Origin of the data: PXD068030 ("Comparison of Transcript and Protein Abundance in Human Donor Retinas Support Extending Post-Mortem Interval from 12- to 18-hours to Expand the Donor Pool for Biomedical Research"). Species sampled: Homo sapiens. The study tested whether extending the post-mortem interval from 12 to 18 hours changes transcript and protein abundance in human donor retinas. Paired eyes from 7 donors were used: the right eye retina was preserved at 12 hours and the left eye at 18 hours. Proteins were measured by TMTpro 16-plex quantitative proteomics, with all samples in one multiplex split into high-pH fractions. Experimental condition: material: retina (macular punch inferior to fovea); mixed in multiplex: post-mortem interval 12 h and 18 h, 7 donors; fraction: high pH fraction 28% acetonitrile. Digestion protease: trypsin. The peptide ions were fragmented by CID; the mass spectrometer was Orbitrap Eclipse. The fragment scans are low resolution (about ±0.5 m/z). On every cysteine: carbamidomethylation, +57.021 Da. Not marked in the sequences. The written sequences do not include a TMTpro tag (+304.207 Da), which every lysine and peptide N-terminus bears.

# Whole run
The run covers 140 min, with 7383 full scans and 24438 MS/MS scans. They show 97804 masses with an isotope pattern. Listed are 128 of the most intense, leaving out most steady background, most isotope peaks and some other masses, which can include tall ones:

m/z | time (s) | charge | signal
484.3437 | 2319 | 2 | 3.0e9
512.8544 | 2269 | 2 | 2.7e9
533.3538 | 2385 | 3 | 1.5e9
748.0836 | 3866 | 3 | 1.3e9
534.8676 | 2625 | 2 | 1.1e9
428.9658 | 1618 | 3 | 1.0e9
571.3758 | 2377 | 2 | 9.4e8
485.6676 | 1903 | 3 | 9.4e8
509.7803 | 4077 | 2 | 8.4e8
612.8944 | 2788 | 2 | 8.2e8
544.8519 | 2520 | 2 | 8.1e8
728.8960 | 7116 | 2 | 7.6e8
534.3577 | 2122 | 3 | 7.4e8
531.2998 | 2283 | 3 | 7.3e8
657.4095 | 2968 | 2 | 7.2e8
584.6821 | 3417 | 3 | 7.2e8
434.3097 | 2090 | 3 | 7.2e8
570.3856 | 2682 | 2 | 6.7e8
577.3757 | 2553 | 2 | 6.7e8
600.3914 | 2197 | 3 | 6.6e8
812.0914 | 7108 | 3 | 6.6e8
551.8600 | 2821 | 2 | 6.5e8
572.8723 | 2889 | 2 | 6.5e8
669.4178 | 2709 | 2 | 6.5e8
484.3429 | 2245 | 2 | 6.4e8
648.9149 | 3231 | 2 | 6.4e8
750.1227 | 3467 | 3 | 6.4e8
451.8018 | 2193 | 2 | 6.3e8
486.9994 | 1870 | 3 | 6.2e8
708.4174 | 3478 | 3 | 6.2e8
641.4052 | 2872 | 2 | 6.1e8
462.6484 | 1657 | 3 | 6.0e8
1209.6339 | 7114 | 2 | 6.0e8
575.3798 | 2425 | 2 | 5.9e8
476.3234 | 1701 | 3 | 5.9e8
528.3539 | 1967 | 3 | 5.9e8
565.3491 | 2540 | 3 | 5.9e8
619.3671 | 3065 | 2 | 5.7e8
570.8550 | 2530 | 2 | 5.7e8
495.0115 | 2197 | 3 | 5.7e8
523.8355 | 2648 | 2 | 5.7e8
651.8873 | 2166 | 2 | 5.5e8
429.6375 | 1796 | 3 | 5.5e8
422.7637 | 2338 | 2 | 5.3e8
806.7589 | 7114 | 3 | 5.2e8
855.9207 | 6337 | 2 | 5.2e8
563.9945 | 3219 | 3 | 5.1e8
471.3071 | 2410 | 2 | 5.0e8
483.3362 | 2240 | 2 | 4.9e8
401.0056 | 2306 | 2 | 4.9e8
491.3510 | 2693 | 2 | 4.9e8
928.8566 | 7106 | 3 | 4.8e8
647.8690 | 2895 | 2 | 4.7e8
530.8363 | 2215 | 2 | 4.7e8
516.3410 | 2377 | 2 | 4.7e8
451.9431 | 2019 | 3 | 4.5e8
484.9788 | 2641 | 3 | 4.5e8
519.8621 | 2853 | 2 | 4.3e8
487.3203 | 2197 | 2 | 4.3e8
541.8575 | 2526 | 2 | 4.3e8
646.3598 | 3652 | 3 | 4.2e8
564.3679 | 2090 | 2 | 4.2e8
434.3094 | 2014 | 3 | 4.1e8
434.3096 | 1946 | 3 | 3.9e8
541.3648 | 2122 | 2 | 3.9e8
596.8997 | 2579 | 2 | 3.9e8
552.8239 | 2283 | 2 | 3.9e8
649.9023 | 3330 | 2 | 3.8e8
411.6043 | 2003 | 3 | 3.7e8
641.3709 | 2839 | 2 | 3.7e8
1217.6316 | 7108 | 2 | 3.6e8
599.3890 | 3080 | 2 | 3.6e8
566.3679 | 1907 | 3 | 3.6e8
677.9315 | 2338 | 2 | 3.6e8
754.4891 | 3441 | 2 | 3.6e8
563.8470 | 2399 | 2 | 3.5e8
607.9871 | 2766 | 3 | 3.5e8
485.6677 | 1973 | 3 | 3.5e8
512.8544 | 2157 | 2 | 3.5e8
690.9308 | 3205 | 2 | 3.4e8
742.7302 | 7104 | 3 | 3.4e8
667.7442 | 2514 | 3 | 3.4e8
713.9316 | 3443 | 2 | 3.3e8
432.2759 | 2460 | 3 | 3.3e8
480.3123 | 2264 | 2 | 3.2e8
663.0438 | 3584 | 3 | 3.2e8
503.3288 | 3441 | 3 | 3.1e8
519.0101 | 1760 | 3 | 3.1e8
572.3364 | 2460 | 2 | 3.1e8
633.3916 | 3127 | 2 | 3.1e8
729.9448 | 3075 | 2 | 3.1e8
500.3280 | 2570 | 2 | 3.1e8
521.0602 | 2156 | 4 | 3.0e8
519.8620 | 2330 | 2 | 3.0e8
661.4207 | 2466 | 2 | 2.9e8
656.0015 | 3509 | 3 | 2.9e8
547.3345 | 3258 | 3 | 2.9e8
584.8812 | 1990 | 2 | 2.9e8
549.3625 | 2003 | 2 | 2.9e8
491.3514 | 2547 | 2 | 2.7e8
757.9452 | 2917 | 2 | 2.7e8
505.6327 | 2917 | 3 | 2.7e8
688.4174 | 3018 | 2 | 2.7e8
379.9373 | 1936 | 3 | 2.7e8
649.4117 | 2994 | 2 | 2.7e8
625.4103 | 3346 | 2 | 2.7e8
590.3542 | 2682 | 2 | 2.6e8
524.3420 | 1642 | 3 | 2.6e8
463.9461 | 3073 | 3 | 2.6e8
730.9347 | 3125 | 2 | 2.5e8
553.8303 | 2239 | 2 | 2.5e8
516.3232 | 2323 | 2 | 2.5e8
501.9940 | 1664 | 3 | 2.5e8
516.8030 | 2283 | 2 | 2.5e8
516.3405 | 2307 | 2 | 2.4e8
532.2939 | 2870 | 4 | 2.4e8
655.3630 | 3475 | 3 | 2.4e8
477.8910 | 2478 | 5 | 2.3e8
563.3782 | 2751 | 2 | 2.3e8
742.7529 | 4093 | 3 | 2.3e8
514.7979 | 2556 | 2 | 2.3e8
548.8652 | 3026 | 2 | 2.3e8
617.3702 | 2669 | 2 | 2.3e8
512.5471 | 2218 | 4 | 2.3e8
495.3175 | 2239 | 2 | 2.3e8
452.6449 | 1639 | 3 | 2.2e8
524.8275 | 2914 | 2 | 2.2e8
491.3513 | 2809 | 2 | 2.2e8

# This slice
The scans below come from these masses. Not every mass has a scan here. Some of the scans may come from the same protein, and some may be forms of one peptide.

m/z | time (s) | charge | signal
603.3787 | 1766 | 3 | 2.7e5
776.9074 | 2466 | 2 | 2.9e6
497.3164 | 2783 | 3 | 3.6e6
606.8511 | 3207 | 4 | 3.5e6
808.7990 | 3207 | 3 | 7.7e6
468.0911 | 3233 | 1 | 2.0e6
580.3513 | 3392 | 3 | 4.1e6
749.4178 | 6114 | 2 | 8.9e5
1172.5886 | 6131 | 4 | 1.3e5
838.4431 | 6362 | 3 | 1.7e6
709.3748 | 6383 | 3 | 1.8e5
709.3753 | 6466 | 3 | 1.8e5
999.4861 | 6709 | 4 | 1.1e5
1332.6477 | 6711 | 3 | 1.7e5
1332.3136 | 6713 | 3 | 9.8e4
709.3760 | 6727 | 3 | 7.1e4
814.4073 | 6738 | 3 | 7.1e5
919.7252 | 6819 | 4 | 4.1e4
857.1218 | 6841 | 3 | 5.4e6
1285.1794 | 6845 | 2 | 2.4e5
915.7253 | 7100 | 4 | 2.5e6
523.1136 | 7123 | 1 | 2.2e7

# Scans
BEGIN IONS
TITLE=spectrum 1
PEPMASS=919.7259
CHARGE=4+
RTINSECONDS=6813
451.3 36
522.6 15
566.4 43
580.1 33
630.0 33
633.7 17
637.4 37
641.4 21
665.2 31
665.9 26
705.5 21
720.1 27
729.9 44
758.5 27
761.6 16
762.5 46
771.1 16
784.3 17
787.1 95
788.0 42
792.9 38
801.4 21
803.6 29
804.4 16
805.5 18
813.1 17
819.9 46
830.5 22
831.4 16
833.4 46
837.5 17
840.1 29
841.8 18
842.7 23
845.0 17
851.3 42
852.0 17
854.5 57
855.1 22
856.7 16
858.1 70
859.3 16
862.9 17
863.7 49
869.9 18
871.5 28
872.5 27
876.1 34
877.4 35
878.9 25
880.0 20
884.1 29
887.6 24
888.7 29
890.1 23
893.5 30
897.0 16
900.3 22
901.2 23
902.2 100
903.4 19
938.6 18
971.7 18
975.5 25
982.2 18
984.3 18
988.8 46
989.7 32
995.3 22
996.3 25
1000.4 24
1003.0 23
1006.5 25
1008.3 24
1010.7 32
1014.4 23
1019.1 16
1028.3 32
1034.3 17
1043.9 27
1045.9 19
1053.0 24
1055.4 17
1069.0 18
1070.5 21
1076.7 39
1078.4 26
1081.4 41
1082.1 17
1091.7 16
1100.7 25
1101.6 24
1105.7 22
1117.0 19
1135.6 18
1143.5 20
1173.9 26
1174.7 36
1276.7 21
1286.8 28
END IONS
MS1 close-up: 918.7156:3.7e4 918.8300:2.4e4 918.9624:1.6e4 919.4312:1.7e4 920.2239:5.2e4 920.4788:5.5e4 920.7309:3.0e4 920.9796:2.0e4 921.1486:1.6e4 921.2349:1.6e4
Labelled peaks:
787.1: y11++
833.4: b5
988.8: b16++
566.4: y2
1081.4: b18++
637.4: y3
451.3: y1
1286.8: y20++
975.5: b7
1100.7: y16++
1276.7: b10
1143.5: y7
971.7: y14++
784.3: y4
Likeliest peptide: STNLLAAETASLEEQLQGWGEVM[Oxidation]LM[Oxidation]ADK (99%)

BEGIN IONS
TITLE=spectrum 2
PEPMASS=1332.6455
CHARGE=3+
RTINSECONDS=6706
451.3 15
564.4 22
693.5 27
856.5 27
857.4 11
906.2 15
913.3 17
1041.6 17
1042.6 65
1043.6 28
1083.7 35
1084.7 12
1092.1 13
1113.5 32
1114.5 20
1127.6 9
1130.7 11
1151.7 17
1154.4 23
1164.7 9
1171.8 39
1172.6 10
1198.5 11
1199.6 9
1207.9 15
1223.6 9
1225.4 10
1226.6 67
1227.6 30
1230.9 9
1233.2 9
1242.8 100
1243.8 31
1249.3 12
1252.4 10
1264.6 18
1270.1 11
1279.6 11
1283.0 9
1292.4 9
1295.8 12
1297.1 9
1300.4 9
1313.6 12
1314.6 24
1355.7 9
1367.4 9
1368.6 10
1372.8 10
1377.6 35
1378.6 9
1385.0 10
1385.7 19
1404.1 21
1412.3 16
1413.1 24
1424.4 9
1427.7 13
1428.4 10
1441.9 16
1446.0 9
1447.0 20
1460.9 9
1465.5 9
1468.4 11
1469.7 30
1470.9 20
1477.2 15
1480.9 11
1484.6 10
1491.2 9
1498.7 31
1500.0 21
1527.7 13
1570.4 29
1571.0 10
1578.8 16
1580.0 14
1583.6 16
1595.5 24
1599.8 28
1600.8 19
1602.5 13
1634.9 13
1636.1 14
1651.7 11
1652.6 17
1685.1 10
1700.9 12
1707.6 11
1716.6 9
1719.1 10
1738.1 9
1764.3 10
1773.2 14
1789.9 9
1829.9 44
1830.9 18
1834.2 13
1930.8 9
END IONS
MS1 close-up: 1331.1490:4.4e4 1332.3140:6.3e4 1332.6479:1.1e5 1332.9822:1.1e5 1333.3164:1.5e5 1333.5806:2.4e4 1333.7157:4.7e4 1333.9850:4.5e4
Labelled peaks:
1242.8: y7
1226.6: b8
1042.6: y5 or b6
1829.9: b15
1171.8: y6
1083.7: y16++
1113.5: b7
1243.8: y7 isotope
1498.7: b12
1227.6: b8 isotope
1469.7: y10
1570.4: b27++
1599.8: b13
693.5: y3
856.5: y4
564.4: y2
1114.5: b7 isotope
1470.9: y10 isotope
1600.8: b13 isotope
1830.9: b15 isotope
913.3: b5
1441.9: y24++
451.3: y1
1477.2: b26++ or y25++
1773.2: b30++
1427.7: b11
1313.6: b9
1249.3: y19++
1700.9: b14 or y12-NH3
1198.5: y18++ or a8
1468.4: b26-H2O++ or y25-H2O++
857.4: y4 isotope
1651.7: b28++
1571.0: y11
1172.6: y6 isotope
1716.6: b29++
1292.4: b22++
1355.7: y8
Likeliest peptide: IN[Deamidated]GCYEALSGGATTEGFEDFTGGIAEWYELK selected as M+1 (90%)

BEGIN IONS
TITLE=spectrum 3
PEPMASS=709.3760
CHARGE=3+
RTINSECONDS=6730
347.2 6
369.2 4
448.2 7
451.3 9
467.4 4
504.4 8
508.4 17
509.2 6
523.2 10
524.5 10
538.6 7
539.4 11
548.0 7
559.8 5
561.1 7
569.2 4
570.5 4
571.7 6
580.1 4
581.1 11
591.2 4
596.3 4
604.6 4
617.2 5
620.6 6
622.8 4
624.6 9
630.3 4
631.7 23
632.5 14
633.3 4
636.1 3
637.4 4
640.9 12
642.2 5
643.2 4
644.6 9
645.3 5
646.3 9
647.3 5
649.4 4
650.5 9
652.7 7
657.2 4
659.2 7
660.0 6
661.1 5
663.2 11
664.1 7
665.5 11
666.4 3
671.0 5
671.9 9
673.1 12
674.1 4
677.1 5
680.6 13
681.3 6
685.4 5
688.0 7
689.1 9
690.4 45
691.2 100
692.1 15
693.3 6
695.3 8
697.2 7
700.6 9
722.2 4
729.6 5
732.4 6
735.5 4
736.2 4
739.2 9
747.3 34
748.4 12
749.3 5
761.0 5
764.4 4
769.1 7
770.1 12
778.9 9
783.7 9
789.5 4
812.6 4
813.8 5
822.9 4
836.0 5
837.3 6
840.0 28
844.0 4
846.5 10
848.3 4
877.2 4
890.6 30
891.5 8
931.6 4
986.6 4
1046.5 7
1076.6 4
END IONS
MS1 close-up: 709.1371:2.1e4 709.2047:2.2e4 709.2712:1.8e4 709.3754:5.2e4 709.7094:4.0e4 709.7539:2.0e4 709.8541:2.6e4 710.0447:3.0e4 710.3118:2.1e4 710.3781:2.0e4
Labelled peaks:
690.4: y6 or b9++
747.3: y7
890.6: b13++
840.0: b12++
748.4: y7 isotope
640.9: b8++
523.2: b2
846.5: y8
783.7: b11++
448.2: y4
347.2: y3
Likeliest peptide: AFELELSWVGELTN[Deamidated]GR (90%)

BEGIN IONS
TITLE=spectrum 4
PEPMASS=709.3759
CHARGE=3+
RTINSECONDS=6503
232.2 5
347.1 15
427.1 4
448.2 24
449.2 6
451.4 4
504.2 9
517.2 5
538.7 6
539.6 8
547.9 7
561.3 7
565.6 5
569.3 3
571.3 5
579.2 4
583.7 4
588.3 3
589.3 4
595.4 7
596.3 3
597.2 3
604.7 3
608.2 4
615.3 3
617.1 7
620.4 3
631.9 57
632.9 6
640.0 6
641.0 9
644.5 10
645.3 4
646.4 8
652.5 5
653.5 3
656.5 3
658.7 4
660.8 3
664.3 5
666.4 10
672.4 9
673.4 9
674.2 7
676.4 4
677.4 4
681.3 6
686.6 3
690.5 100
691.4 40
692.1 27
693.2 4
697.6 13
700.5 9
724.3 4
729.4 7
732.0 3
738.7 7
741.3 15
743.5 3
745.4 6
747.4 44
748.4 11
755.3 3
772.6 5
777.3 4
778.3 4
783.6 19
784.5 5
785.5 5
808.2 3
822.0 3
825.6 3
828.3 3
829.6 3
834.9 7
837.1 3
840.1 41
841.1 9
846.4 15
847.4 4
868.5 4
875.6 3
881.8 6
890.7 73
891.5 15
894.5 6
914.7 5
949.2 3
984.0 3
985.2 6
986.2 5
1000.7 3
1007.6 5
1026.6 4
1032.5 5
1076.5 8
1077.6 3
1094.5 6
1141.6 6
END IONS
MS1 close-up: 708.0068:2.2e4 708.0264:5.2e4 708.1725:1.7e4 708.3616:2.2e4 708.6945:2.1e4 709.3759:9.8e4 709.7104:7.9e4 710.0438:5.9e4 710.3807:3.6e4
The same precursor as scan 3, but 4 min earlier. Recurring here: that scan's b8++, b11++, b12++, b13++, y3, y4, y7 and y8.
Labelled peaks:
690.5: b9++
890.7: b13++
631.9: b8-H2O++
747.4: y7
840.1: b12++
448.2: y4
783.6: b11++
347.1: y3
846.4: y8
748.4: y7 isotope
672.4: y12-H2O++ or y6-H2O
641.0: b8++
1076.5: b7-H2O
561.3: y5
894.5: b5
1094.5: b7
449.2: y4 isotope
1007.6: b6
1032.5: y9
652.5: b3
232.2: y2
847.4: y8 isotope
1077.6: b7-H2O isotope
Likeliest peptide: AFELELSWVGELTN[Deamidated]GR (95%)

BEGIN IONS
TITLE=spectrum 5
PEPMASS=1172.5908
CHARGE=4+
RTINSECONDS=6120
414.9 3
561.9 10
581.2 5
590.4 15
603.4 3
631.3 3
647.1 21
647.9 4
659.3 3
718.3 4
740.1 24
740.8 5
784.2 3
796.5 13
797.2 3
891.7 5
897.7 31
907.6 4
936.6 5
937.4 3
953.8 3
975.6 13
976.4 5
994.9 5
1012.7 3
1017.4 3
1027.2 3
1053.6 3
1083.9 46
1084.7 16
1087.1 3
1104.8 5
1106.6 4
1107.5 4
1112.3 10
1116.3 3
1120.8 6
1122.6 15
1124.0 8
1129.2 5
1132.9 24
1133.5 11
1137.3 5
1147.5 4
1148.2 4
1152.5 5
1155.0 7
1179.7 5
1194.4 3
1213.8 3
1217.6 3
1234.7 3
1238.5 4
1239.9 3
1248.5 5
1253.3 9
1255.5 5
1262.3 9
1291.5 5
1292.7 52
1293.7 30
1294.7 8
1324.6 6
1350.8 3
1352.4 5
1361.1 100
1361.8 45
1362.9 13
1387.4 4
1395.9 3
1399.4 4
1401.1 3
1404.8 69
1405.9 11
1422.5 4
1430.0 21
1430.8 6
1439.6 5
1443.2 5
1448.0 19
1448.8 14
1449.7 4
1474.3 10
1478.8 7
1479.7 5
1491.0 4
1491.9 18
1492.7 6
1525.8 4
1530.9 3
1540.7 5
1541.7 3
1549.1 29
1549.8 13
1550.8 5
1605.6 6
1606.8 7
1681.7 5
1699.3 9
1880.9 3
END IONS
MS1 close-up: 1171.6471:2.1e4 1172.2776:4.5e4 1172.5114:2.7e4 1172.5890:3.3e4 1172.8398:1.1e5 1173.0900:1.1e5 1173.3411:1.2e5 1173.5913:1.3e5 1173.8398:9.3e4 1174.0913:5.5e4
Labelled peaks:
1361.1: y24++
1292.7: b9
1083.9: y19++
1293.7: b9 isotope
1549.1: y28++
740.1: b10++
647.1: b9++
1448.0: y26++
1122.6: b7
590.4: b8++
975.6: b6
796.5: b11++
1133.5: y20++
561.9: b7++
1606.8: y15
1478.8: b10
1605.6: y29++
976.4: b6 isotope
1179.7: b8
891.7: y8
1479.7: b10 isotope
718.3: b4
1880.9: b14
603.4: b3
Likeliest peptide: VQADEQFGIWLDSSSPEQTVPYLWSEETPATPIGQAIHR (99%)

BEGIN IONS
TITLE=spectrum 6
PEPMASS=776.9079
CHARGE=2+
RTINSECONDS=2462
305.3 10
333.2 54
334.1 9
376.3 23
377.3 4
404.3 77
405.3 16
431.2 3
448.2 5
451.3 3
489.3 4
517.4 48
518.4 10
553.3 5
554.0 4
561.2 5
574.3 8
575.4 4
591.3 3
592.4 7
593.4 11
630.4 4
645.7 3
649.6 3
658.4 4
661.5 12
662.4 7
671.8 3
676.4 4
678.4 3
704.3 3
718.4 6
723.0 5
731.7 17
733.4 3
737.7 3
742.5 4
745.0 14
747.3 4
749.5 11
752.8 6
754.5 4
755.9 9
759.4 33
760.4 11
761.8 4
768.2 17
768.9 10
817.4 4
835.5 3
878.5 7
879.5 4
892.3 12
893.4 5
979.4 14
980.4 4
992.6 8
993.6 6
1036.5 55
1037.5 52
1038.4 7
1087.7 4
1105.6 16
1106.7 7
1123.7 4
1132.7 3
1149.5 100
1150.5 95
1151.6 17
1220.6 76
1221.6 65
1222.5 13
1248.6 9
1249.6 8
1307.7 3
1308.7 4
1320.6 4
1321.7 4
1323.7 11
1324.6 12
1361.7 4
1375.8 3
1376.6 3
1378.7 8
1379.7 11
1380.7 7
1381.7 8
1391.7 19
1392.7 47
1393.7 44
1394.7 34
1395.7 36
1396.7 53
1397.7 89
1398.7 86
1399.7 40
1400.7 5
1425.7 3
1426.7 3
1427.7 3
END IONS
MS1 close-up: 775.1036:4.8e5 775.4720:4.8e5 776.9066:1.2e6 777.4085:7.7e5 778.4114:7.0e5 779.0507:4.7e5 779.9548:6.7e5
Labelled peaks:
1149.5: y11
404.3: b1
1220.6: b9
1221.6: b9 isotope
1036.5: y10
333.2: y3
517.4: b2
376.3: a1
768.2: prec-H2O++
405.3: b1 isotope
1105.6: b8
979.4: y9
892.3: y8
661.5: b4
518.4: b2 isotope
992.6: b7
574.3: b3
1378.7: b11
878.5: b6
1106.7: b8 isotope
993.6: b7 isotope
718.4: b5
561.2: y5
448.2: y4
893.4: y8 isotope
658.4: y6-NH3
980.4: y9 isotope
879.5: b6 isotope
817.4: y7-H2O
489.3: a2
1361.7: b11-NH3
1307.7: b10
835.5: y7
431.2: y4-NH3
Likeliest peptide: VIGSGCNLDSAR (99%)

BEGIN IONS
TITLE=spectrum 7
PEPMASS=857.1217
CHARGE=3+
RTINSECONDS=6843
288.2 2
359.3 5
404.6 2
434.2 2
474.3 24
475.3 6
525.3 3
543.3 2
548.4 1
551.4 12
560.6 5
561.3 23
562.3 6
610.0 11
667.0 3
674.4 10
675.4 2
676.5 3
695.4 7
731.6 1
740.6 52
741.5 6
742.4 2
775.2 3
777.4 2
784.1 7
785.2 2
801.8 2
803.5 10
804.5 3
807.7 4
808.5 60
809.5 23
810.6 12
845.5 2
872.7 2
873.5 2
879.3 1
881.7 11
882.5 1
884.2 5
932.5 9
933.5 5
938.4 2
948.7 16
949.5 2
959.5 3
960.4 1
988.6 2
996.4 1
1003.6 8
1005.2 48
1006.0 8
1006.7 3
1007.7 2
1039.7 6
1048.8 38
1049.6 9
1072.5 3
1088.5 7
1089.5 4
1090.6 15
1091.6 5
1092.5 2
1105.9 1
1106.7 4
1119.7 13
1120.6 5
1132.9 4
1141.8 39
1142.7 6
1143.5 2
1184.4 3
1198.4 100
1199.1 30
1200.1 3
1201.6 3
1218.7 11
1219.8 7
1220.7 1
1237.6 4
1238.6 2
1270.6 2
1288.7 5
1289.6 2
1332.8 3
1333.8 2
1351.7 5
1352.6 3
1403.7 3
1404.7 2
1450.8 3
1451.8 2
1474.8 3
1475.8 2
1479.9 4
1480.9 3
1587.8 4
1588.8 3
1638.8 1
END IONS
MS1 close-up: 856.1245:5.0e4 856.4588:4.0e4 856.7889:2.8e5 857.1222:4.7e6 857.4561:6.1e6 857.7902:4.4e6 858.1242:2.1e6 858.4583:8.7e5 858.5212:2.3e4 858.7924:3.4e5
Labelled peaks:
1198.4: b19++
808.5: b4
740.6: b10++
1005.2: b15++
1141.8: b18++
1048.8: b16++
474.3: y4
561.3: y5
809.5: b4 isotope
948.7: b14++
1090.6: y10
1119.7: b7
610.0: b8++
881.7: y16++
1218.7: b8
674.4: y6
803.5: y7
932.5: y8
1003.6: y9
784.1: b11++
1219.8: b8 isotope
695.4: b3
1039.7: b16-H2O++
562.3: y5 isotope
475.3: y4 isotope
884.2: b13++
1120.6: b7 isotope
1091.6: y10 isotope
359.3: y3
933.5: y8 isotope
1351.7: y12
1237.6: y11
1479.9: b10
804.5: y7 isotope
1006.7: b6
1352.6: y12 isotope
1480.9: b10 isotope
676.5: y12++
1072.5: y10-H2O
1332.8: b9
1450.8: y13
288.2: y2
1333.8: b9 isotope
1451.8: y13 isotope
675.4: y6 isotope
1238.6: y11 isotope
434.2: b1
1007.7: b6 isotope
548.4: b2
Likeliest peptide: ENFIPTIVNFSAEEISDAIR (99%)

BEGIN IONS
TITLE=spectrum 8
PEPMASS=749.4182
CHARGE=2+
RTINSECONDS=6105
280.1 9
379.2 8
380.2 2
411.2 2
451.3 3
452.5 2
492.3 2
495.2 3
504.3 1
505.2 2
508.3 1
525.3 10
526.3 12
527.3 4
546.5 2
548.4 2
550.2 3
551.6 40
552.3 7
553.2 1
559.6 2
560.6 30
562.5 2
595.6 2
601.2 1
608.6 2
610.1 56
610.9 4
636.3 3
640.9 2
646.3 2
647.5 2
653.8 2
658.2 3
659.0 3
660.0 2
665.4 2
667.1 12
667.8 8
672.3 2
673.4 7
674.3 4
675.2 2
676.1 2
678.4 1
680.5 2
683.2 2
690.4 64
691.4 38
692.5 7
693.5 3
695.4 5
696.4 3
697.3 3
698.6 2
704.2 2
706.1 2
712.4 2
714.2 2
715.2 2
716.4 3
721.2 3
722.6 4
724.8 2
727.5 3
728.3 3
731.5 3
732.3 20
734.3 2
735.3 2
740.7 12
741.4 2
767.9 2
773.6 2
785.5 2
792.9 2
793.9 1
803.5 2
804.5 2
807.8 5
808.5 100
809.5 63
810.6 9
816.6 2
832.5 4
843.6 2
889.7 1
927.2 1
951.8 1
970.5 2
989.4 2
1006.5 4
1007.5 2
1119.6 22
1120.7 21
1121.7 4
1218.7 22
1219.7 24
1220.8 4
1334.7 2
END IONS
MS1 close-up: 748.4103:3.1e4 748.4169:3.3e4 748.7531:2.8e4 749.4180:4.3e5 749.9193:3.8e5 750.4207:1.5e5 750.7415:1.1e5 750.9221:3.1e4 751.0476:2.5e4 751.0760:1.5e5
Against scan 7, the neutral mass is about 1071.52 Da lighter. Recurring here: scan 7's b3, b4, b6, b7 and b8. Shifted by that mass: scan 7's y12 to 280.1 (y2 here), y13 to 379.2 (y3 here).
Labelled peaks:
808.5: b4
690.4: y6
809.5: b4 isotope
1218.7: b8
1119.6: b7
740.7: prec-H2O++
280.1: y2
379.2: y3
673.4: y6-NH3
695.4: b3
1006.5: b6
674.3: y6-NH3 isotope
696.4: b3 isotope
1007.5: b6 isotope
380.2: y3 isotope
Likeliest peptide: ENFIPTIVNF (99%)

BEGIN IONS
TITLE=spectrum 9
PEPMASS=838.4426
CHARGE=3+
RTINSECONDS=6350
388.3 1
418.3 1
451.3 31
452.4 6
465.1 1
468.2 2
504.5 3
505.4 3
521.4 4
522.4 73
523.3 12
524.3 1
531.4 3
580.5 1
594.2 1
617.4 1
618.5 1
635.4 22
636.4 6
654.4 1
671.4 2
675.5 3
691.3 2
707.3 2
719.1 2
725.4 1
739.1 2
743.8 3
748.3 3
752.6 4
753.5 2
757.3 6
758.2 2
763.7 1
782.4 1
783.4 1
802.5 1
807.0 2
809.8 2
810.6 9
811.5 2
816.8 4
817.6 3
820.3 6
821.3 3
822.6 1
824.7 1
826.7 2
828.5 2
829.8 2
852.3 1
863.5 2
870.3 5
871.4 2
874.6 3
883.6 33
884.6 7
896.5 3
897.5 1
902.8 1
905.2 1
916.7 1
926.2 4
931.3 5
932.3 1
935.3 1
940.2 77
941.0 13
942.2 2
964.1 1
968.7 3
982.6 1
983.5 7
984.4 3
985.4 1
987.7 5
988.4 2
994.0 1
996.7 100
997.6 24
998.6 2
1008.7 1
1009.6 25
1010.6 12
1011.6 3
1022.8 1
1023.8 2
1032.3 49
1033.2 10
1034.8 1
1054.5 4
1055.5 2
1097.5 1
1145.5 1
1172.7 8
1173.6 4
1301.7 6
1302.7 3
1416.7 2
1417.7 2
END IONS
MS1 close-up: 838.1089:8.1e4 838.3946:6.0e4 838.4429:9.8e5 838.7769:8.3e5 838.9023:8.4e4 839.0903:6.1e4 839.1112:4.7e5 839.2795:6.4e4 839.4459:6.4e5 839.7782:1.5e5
Labelled peaks:
996.7: b13++
940.2: b12++
522.4: y2
1032.3: b14++
883.6: b11++
451.3: y1
1009.6: b5
635.4: y3
523.3: y2 isotope
1010.6: y6
1172.7: b6
1301.7: b7
452.4: y1 isotope
1173.6: b6 isotope
1302.7: b7 isotope
896.5: b4
1011.6: y6 isotope
897.5: b4 isotope
Likeliest peptide: YWELIYEDSM[Oxidation]DLIAK (99%)

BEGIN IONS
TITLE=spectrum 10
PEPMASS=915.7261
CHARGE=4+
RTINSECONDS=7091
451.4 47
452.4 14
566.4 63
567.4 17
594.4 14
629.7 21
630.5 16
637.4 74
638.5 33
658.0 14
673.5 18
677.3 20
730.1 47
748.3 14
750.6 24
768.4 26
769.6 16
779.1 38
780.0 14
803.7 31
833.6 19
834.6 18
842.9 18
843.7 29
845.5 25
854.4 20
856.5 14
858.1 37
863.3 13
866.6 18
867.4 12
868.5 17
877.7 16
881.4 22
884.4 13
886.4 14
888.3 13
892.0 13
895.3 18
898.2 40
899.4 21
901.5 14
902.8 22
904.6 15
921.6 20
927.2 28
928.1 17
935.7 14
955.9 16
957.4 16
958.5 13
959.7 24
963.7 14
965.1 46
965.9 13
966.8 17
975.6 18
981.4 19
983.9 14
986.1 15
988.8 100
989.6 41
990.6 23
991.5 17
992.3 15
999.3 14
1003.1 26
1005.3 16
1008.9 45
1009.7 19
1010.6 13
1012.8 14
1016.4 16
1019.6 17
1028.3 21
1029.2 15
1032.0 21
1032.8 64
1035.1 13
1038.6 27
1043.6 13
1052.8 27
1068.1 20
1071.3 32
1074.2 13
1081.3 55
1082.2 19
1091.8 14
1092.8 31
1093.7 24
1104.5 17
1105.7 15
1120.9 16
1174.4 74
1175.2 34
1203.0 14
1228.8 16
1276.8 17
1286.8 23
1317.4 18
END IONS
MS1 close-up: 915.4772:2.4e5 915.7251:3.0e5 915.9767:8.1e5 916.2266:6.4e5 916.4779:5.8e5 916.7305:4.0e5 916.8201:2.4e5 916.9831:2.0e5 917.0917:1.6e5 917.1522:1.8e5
Compared with scan 1, this peptide measures about 16.00 Da lighter. Shared peaks include that scan's b5, b7, b10, b16++, b18++, y1, y2 and y3. Shifted by that mass, divided by the ion's charge: scan 1's y4 to 768.4, y11++ to 779.1, y14++ to 963.7, y16++ to 1092.8.
Labelled peaks:
988.8: b16++
637.4: y3
1174.4: b19++
566.4: y2
1081.3: b18++
451.4: y1
779.1: y11++
638.5: y3 isotope
1092.8: y16++
1052.8: b17++
768.4: y4
881.4: y5
1028.3: y15++
833.6: b5
975.6: b7
1104.5: b8
1276.8: b10
567.4: y2 isotope
904.6: b6
1105.7: b8 isotope
963.7: y14++
452.4: y1 isotope
Likeliest peptide: STNLLAAETASLEEQLQGWGEVM[Oxidation]LMADK (95%)

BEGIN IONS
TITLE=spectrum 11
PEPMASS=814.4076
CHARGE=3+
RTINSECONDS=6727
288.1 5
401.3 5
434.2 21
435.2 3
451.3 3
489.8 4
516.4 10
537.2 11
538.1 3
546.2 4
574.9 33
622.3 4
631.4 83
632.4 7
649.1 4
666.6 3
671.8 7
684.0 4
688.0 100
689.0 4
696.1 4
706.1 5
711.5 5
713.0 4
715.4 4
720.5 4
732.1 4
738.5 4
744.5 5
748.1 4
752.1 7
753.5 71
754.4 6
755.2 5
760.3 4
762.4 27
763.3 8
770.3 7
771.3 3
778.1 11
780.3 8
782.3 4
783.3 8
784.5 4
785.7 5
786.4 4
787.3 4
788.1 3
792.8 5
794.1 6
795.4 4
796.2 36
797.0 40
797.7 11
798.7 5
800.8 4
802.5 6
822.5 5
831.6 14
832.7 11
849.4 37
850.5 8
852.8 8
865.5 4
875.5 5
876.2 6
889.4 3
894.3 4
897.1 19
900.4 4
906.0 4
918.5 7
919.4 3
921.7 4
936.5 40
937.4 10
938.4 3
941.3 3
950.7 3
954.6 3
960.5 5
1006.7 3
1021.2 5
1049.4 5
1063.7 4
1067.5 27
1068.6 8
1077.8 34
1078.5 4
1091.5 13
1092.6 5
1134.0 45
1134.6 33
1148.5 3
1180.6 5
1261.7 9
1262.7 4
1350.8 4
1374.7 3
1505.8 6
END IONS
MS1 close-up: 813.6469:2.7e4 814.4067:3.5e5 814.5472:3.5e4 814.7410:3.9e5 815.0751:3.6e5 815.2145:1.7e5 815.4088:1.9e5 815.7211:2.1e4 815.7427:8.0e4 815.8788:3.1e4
Labelled peaks:
688.0: b10++
631.4: y5 or b9++
753.5: b11++
1134.0: b18++
936.5: y8
797.0: b12++
849.4: y7
1077.8: b17++
574.9: b8++
1067.5: y9
762.4: y6
434.2: b1
897.1: b14-H2O++
831.6: b13-H2O++
1091.5: b7
516.4: y4
937.4: y8 isotope
1261.7: b9
763.3: y6 isotope
783.3: y14++
850.5: y7 isotope
1068.6: y9 isotope
1505.8: b11
401.3: y3
1180.6: y10
288.1: y2
960.5: b6-H2O
1092.6: b7 isotope
1350.8: y12
1262.7: b9 isotope
906.0: b14++
1148.5: b8
1374.7: b10
435.2: b1 isotope
Likeliest peptide: EPGCETIGLLMSSMDDLIR (99%)

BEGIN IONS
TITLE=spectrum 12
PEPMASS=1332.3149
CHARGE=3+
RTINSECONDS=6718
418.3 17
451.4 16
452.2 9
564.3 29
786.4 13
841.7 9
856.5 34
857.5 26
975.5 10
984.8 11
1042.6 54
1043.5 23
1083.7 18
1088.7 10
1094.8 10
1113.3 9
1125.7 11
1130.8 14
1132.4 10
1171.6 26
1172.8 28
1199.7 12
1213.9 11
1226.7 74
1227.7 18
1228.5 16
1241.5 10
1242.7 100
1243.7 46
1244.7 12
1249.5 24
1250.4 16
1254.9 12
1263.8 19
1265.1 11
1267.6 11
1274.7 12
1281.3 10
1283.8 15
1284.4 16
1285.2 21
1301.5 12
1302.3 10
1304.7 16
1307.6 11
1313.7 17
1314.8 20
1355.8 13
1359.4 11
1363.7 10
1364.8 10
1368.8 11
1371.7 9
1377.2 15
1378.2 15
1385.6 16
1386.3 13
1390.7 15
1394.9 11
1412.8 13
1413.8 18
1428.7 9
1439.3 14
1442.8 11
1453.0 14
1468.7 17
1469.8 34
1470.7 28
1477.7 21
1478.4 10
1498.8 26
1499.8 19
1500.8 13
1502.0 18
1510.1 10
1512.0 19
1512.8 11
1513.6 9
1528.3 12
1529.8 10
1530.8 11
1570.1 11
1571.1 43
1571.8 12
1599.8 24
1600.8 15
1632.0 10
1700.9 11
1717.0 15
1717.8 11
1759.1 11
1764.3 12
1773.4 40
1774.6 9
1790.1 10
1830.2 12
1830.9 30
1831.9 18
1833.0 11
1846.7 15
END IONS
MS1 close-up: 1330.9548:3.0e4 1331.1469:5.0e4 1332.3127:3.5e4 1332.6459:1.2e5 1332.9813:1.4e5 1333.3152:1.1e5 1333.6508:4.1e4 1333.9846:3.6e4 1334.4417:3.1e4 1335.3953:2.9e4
Labelled peaks:
1242.7: y7
1226.7: b8
1042.6: y5
1243.7: y7 isotope
1571.1: y11
856.5: y4
1469.8: y10
564.3: y2
1470.7: y10 isotope
1171.6: y6
1498.8: b12
1249.5: y19++
1599.8: b13
1043.5: y5 isotope
1477.7: b26++ or y25++
1499.8: b12 isotope
1263.8: b21++
1227.7: b8 isotope
1083.7: y16++
1313.7: b9
418.3: b1
451.4: y1
1600.8: b13 isotope
1377.2: b24++
1412.8: y9 or b25++
1355.8: y8
1571.8: a13
1700.9: b14
1833.0: y13
Likeliest peptide: IN[Deamidated]GCYEALSGGATTEGFEDFTGGIAEWYELK (85%)

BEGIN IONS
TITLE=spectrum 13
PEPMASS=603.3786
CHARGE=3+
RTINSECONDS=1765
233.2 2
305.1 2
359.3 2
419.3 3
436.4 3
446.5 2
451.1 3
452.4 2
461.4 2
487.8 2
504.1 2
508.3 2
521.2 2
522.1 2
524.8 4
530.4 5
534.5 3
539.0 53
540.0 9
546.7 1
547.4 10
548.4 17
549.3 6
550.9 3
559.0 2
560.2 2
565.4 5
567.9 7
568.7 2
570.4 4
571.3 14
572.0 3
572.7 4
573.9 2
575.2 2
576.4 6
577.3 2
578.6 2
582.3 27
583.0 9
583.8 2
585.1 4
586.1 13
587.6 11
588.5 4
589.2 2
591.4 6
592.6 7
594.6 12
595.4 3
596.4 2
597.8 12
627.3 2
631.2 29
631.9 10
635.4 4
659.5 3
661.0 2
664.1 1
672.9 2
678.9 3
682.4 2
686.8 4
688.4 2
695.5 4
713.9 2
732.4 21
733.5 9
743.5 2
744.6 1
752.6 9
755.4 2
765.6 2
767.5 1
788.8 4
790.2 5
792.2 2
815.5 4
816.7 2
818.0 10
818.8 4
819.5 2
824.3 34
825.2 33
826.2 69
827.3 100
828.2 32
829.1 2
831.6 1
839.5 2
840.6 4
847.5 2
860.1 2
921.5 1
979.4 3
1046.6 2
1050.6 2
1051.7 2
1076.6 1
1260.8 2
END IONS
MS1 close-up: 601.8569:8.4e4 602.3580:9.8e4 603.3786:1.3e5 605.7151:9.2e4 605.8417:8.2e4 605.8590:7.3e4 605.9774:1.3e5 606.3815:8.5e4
Labelled peaks:
539.0: b4++
631.2: b6++ or y6++
732.4: y4
548.4: y2
597.8: prec-H2O+++
587.6: b5++
547.4: b2
733.5: y4 isotope
583.0: y5++
549.3: y2 isotope
635.4: y3
695.5: y7++
419.3: b1
Likeliest peptide: NQPKPSPK (99%)

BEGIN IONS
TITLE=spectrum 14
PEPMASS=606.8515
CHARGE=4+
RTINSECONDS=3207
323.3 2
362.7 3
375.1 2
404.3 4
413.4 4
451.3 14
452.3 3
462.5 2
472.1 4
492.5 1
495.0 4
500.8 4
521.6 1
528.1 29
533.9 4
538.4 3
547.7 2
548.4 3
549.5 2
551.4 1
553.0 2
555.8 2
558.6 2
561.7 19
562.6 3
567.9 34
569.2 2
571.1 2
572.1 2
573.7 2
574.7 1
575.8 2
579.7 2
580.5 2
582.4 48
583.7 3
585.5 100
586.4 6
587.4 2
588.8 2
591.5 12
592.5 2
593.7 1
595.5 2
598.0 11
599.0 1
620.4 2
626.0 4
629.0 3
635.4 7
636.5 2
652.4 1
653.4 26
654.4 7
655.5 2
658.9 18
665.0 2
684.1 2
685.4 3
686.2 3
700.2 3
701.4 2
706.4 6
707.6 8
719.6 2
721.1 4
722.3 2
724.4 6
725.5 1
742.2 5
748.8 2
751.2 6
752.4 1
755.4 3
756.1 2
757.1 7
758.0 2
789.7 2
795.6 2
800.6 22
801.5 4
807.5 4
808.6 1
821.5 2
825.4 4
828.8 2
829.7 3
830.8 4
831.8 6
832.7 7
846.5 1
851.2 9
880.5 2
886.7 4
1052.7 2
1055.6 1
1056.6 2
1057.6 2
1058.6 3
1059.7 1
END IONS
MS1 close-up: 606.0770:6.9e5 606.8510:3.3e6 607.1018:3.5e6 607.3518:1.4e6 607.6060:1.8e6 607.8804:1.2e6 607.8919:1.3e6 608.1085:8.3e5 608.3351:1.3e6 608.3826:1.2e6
Labelled peaks:
653.4: y3
800.6: b9++
451.3: y1
851.2: b10++
707.6: b7++
635.4: y3-H2O
654.4: y3 isotope
751.2: b8++
724.4: y4
706.4: y4-H2O
886.7: b11++
807.5: y5-H2O
825.4: y5
452.3: y1 isotope
538.4: y2
685.4: b4-H2O
636.5: y3-H2O isotope
725.5: y4 isotope
808.6: y5-H2O isotope
Likeliest peptide: IVADKDYSVTAN[Deamidated]SK (98%)

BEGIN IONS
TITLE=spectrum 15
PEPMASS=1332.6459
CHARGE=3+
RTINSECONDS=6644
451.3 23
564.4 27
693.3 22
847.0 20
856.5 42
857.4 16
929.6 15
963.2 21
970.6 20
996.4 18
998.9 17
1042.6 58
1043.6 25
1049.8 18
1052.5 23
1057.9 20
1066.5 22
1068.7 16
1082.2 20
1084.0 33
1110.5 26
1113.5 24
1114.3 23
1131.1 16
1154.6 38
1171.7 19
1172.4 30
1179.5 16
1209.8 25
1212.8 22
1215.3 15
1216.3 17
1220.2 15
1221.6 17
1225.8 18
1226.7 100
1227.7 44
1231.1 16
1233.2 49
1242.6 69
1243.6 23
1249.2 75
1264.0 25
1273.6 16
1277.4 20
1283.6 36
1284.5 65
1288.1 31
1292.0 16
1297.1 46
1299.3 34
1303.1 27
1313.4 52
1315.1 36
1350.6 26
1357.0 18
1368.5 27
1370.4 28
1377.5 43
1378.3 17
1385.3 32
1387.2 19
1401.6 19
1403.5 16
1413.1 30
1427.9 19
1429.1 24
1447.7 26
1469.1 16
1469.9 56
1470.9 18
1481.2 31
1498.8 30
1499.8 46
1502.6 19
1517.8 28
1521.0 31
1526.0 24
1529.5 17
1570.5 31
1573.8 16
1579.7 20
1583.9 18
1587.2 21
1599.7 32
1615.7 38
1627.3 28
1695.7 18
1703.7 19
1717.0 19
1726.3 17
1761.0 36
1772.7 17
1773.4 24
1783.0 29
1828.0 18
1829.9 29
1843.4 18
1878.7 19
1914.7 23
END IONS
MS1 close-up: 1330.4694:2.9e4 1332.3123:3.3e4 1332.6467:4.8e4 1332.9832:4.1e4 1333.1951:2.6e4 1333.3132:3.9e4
Labelled peaks:
1226.7: b8
1249.2: y19++
1242.6: y7
1284.5: y20++
1042.6: y5
1469.9: y10
1313.4: y21++ or b9
1227.7: b8 isotope
1377.5: b24++
856.5: y4
1084.0: y16++
1385.3: y23++
1599.7: b13
1570.5: b27++
1498.8: b12
1829.9: b15
564.4: y2
1043.6: y5 isotope
1264.0: b21++
1113.5: b7
1243.6: y7 isotope
451.3: y1
693.3: y3
1082.2: b18++
1171.7: y6
1703.7: y28++
1470.9: y10 isotope
1772.7: b30++
1292.0: b22++
857.4: y4 isotope
Likeliest peptide: IN[Deamidated]GCYEALSGGATTEGFEDFTGGIAEWYELK selected as M+1 (90%)

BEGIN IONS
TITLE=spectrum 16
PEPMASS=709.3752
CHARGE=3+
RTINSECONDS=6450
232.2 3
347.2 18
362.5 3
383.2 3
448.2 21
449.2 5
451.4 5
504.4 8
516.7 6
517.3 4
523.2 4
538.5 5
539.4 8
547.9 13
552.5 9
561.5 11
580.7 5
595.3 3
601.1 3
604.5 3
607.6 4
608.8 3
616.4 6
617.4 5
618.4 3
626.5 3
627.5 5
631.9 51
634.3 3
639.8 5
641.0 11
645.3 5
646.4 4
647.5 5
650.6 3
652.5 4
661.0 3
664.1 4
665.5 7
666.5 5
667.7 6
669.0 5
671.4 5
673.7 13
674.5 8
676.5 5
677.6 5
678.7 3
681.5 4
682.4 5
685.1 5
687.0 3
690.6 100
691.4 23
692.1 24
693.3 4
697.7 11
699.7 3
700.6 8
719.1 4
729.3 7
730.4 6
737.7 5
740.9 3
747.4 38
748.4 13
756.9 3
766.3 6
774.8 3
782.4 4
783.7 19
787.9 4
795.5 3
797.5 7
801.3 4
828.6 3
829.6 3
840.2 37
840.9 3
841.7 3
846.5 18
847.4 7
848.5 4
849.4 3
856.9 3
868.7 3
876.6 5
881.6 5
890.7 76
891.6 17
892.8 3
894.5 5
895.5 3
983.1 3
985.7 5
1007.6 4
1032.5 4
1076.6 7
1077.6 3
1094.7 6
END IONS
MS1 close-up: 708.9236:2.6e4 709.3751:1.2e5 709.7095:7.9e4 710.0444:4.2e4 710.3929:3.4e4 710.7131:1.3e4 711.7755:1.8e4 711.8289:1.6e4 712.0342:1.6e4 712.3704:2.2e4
The same precursor as scan 4. The peaks in common include scan 4's b13++, y2, y3, y4, y5, y7, y8 and y9.
Labelled peaks:
690.6: b9++ or y6
890.7: b13++
631.9: b8-H2O++
747.4: y7
840.2: b12++
448.2: y4
783.7: b11++
846.5: y8
347.2: y3
748.4: y7 isotope
547.9: b7++
561.5: y5
641.0: b8++
847.4: y8 isotope
1094.7: b7
894.5: b5
449.2: y4 isotope
1032.5: y9
1007.6: b6
652.5: b3
232.2: y2
895.5: b5 isotope
Likeliest peptide: AFELELSWVGELTN[Deamidated]GR (95%)

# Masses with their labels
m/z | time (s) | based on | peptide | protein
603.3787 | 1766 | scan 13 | NQPKPSPK | LRPAP1
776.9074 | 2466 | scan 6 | VIGSGCNLDSAR | LDHB (or a close relative)
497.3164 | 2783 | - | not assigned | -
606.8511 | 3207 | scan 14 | IVADKDYSVTAN[Deamidated]SK | LDHB
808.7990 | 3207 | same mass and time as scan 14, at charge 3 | IVADKDYSVTAN[Deamidated]SK | LDHB
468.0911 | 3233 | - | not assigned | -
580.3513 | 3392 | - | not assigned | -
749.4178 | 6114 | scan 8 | ENFIPTIVNF | DYNC1H1
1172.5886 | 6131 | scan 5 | VQADEQFGIWLDSSSPEQTVPYLWSEETPATPIGQAIHR | DYNC1H1
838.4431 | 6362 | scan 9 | YWELIYEDSM[Oxidation]DLIAK | CS
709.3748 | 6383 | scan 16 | AFELELSWVGELTN[Deamidated]GR | PSMA3
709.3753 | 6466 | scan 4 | AFELELSWVGELTN[Deamidated]GR | PSMA3
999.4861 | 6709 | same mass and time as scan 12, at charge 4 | IN[Deamidated]GCYEALSGGATTEGFEDFTGGIAEWYELK | CAPN2
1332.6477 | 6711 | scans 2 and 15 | IN[Deamidated]GCYEALSGGATTEGFEDFTGGIAEWYELK selected as M+1 | CAPN2
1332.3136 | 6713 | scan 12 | IN[Deamidated]GCYEALSGGATTEGFEDFTGGIAEWYELK | CAPN2
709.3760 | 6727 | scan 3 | AFELELSWVGELTN[Deamidated]GR | PSMA3
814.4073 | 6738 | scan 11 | EPGCETIGLLMSSMDDLIR | EGLN1
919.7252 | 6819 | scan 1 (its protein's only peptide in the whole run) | STNLLAAETASLEEQLQGWGEVM[Oxidation]LM[Oxidation]ADK | ARL6IP1 (rests on one peptide)
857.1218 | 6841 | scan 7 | ENFIPTIVNFSAEEISDAIR | DYNC1H1
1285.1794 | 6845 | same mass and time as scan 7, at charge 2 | ENFIPTIVNFSAEEISDAIR | DYNC1H1
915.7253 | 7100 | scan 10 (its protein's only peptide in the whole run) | STNLLAAETASLEEQLQGWGEVM[Oxidation]LMADK | ARL6IP1 (rests on one peptide)
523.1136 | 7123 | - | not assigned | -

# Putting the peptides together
- Scans 5, 7 and 8: 3 peptides of Cytoplasmic dynein 1 heavy chain 1 (DYNC1H1, Q14204). These scans cover residues 3345-3364 and 3951-3989 of its 4646 residues.
- Scans 6 and 14: 2 peptides of L-lactate dehydrogenase B chain (LDHB, P07195). These scans cover residues 78-91 and 159-170 of its 334 residues. 1 of the peptides could also come from a close relative.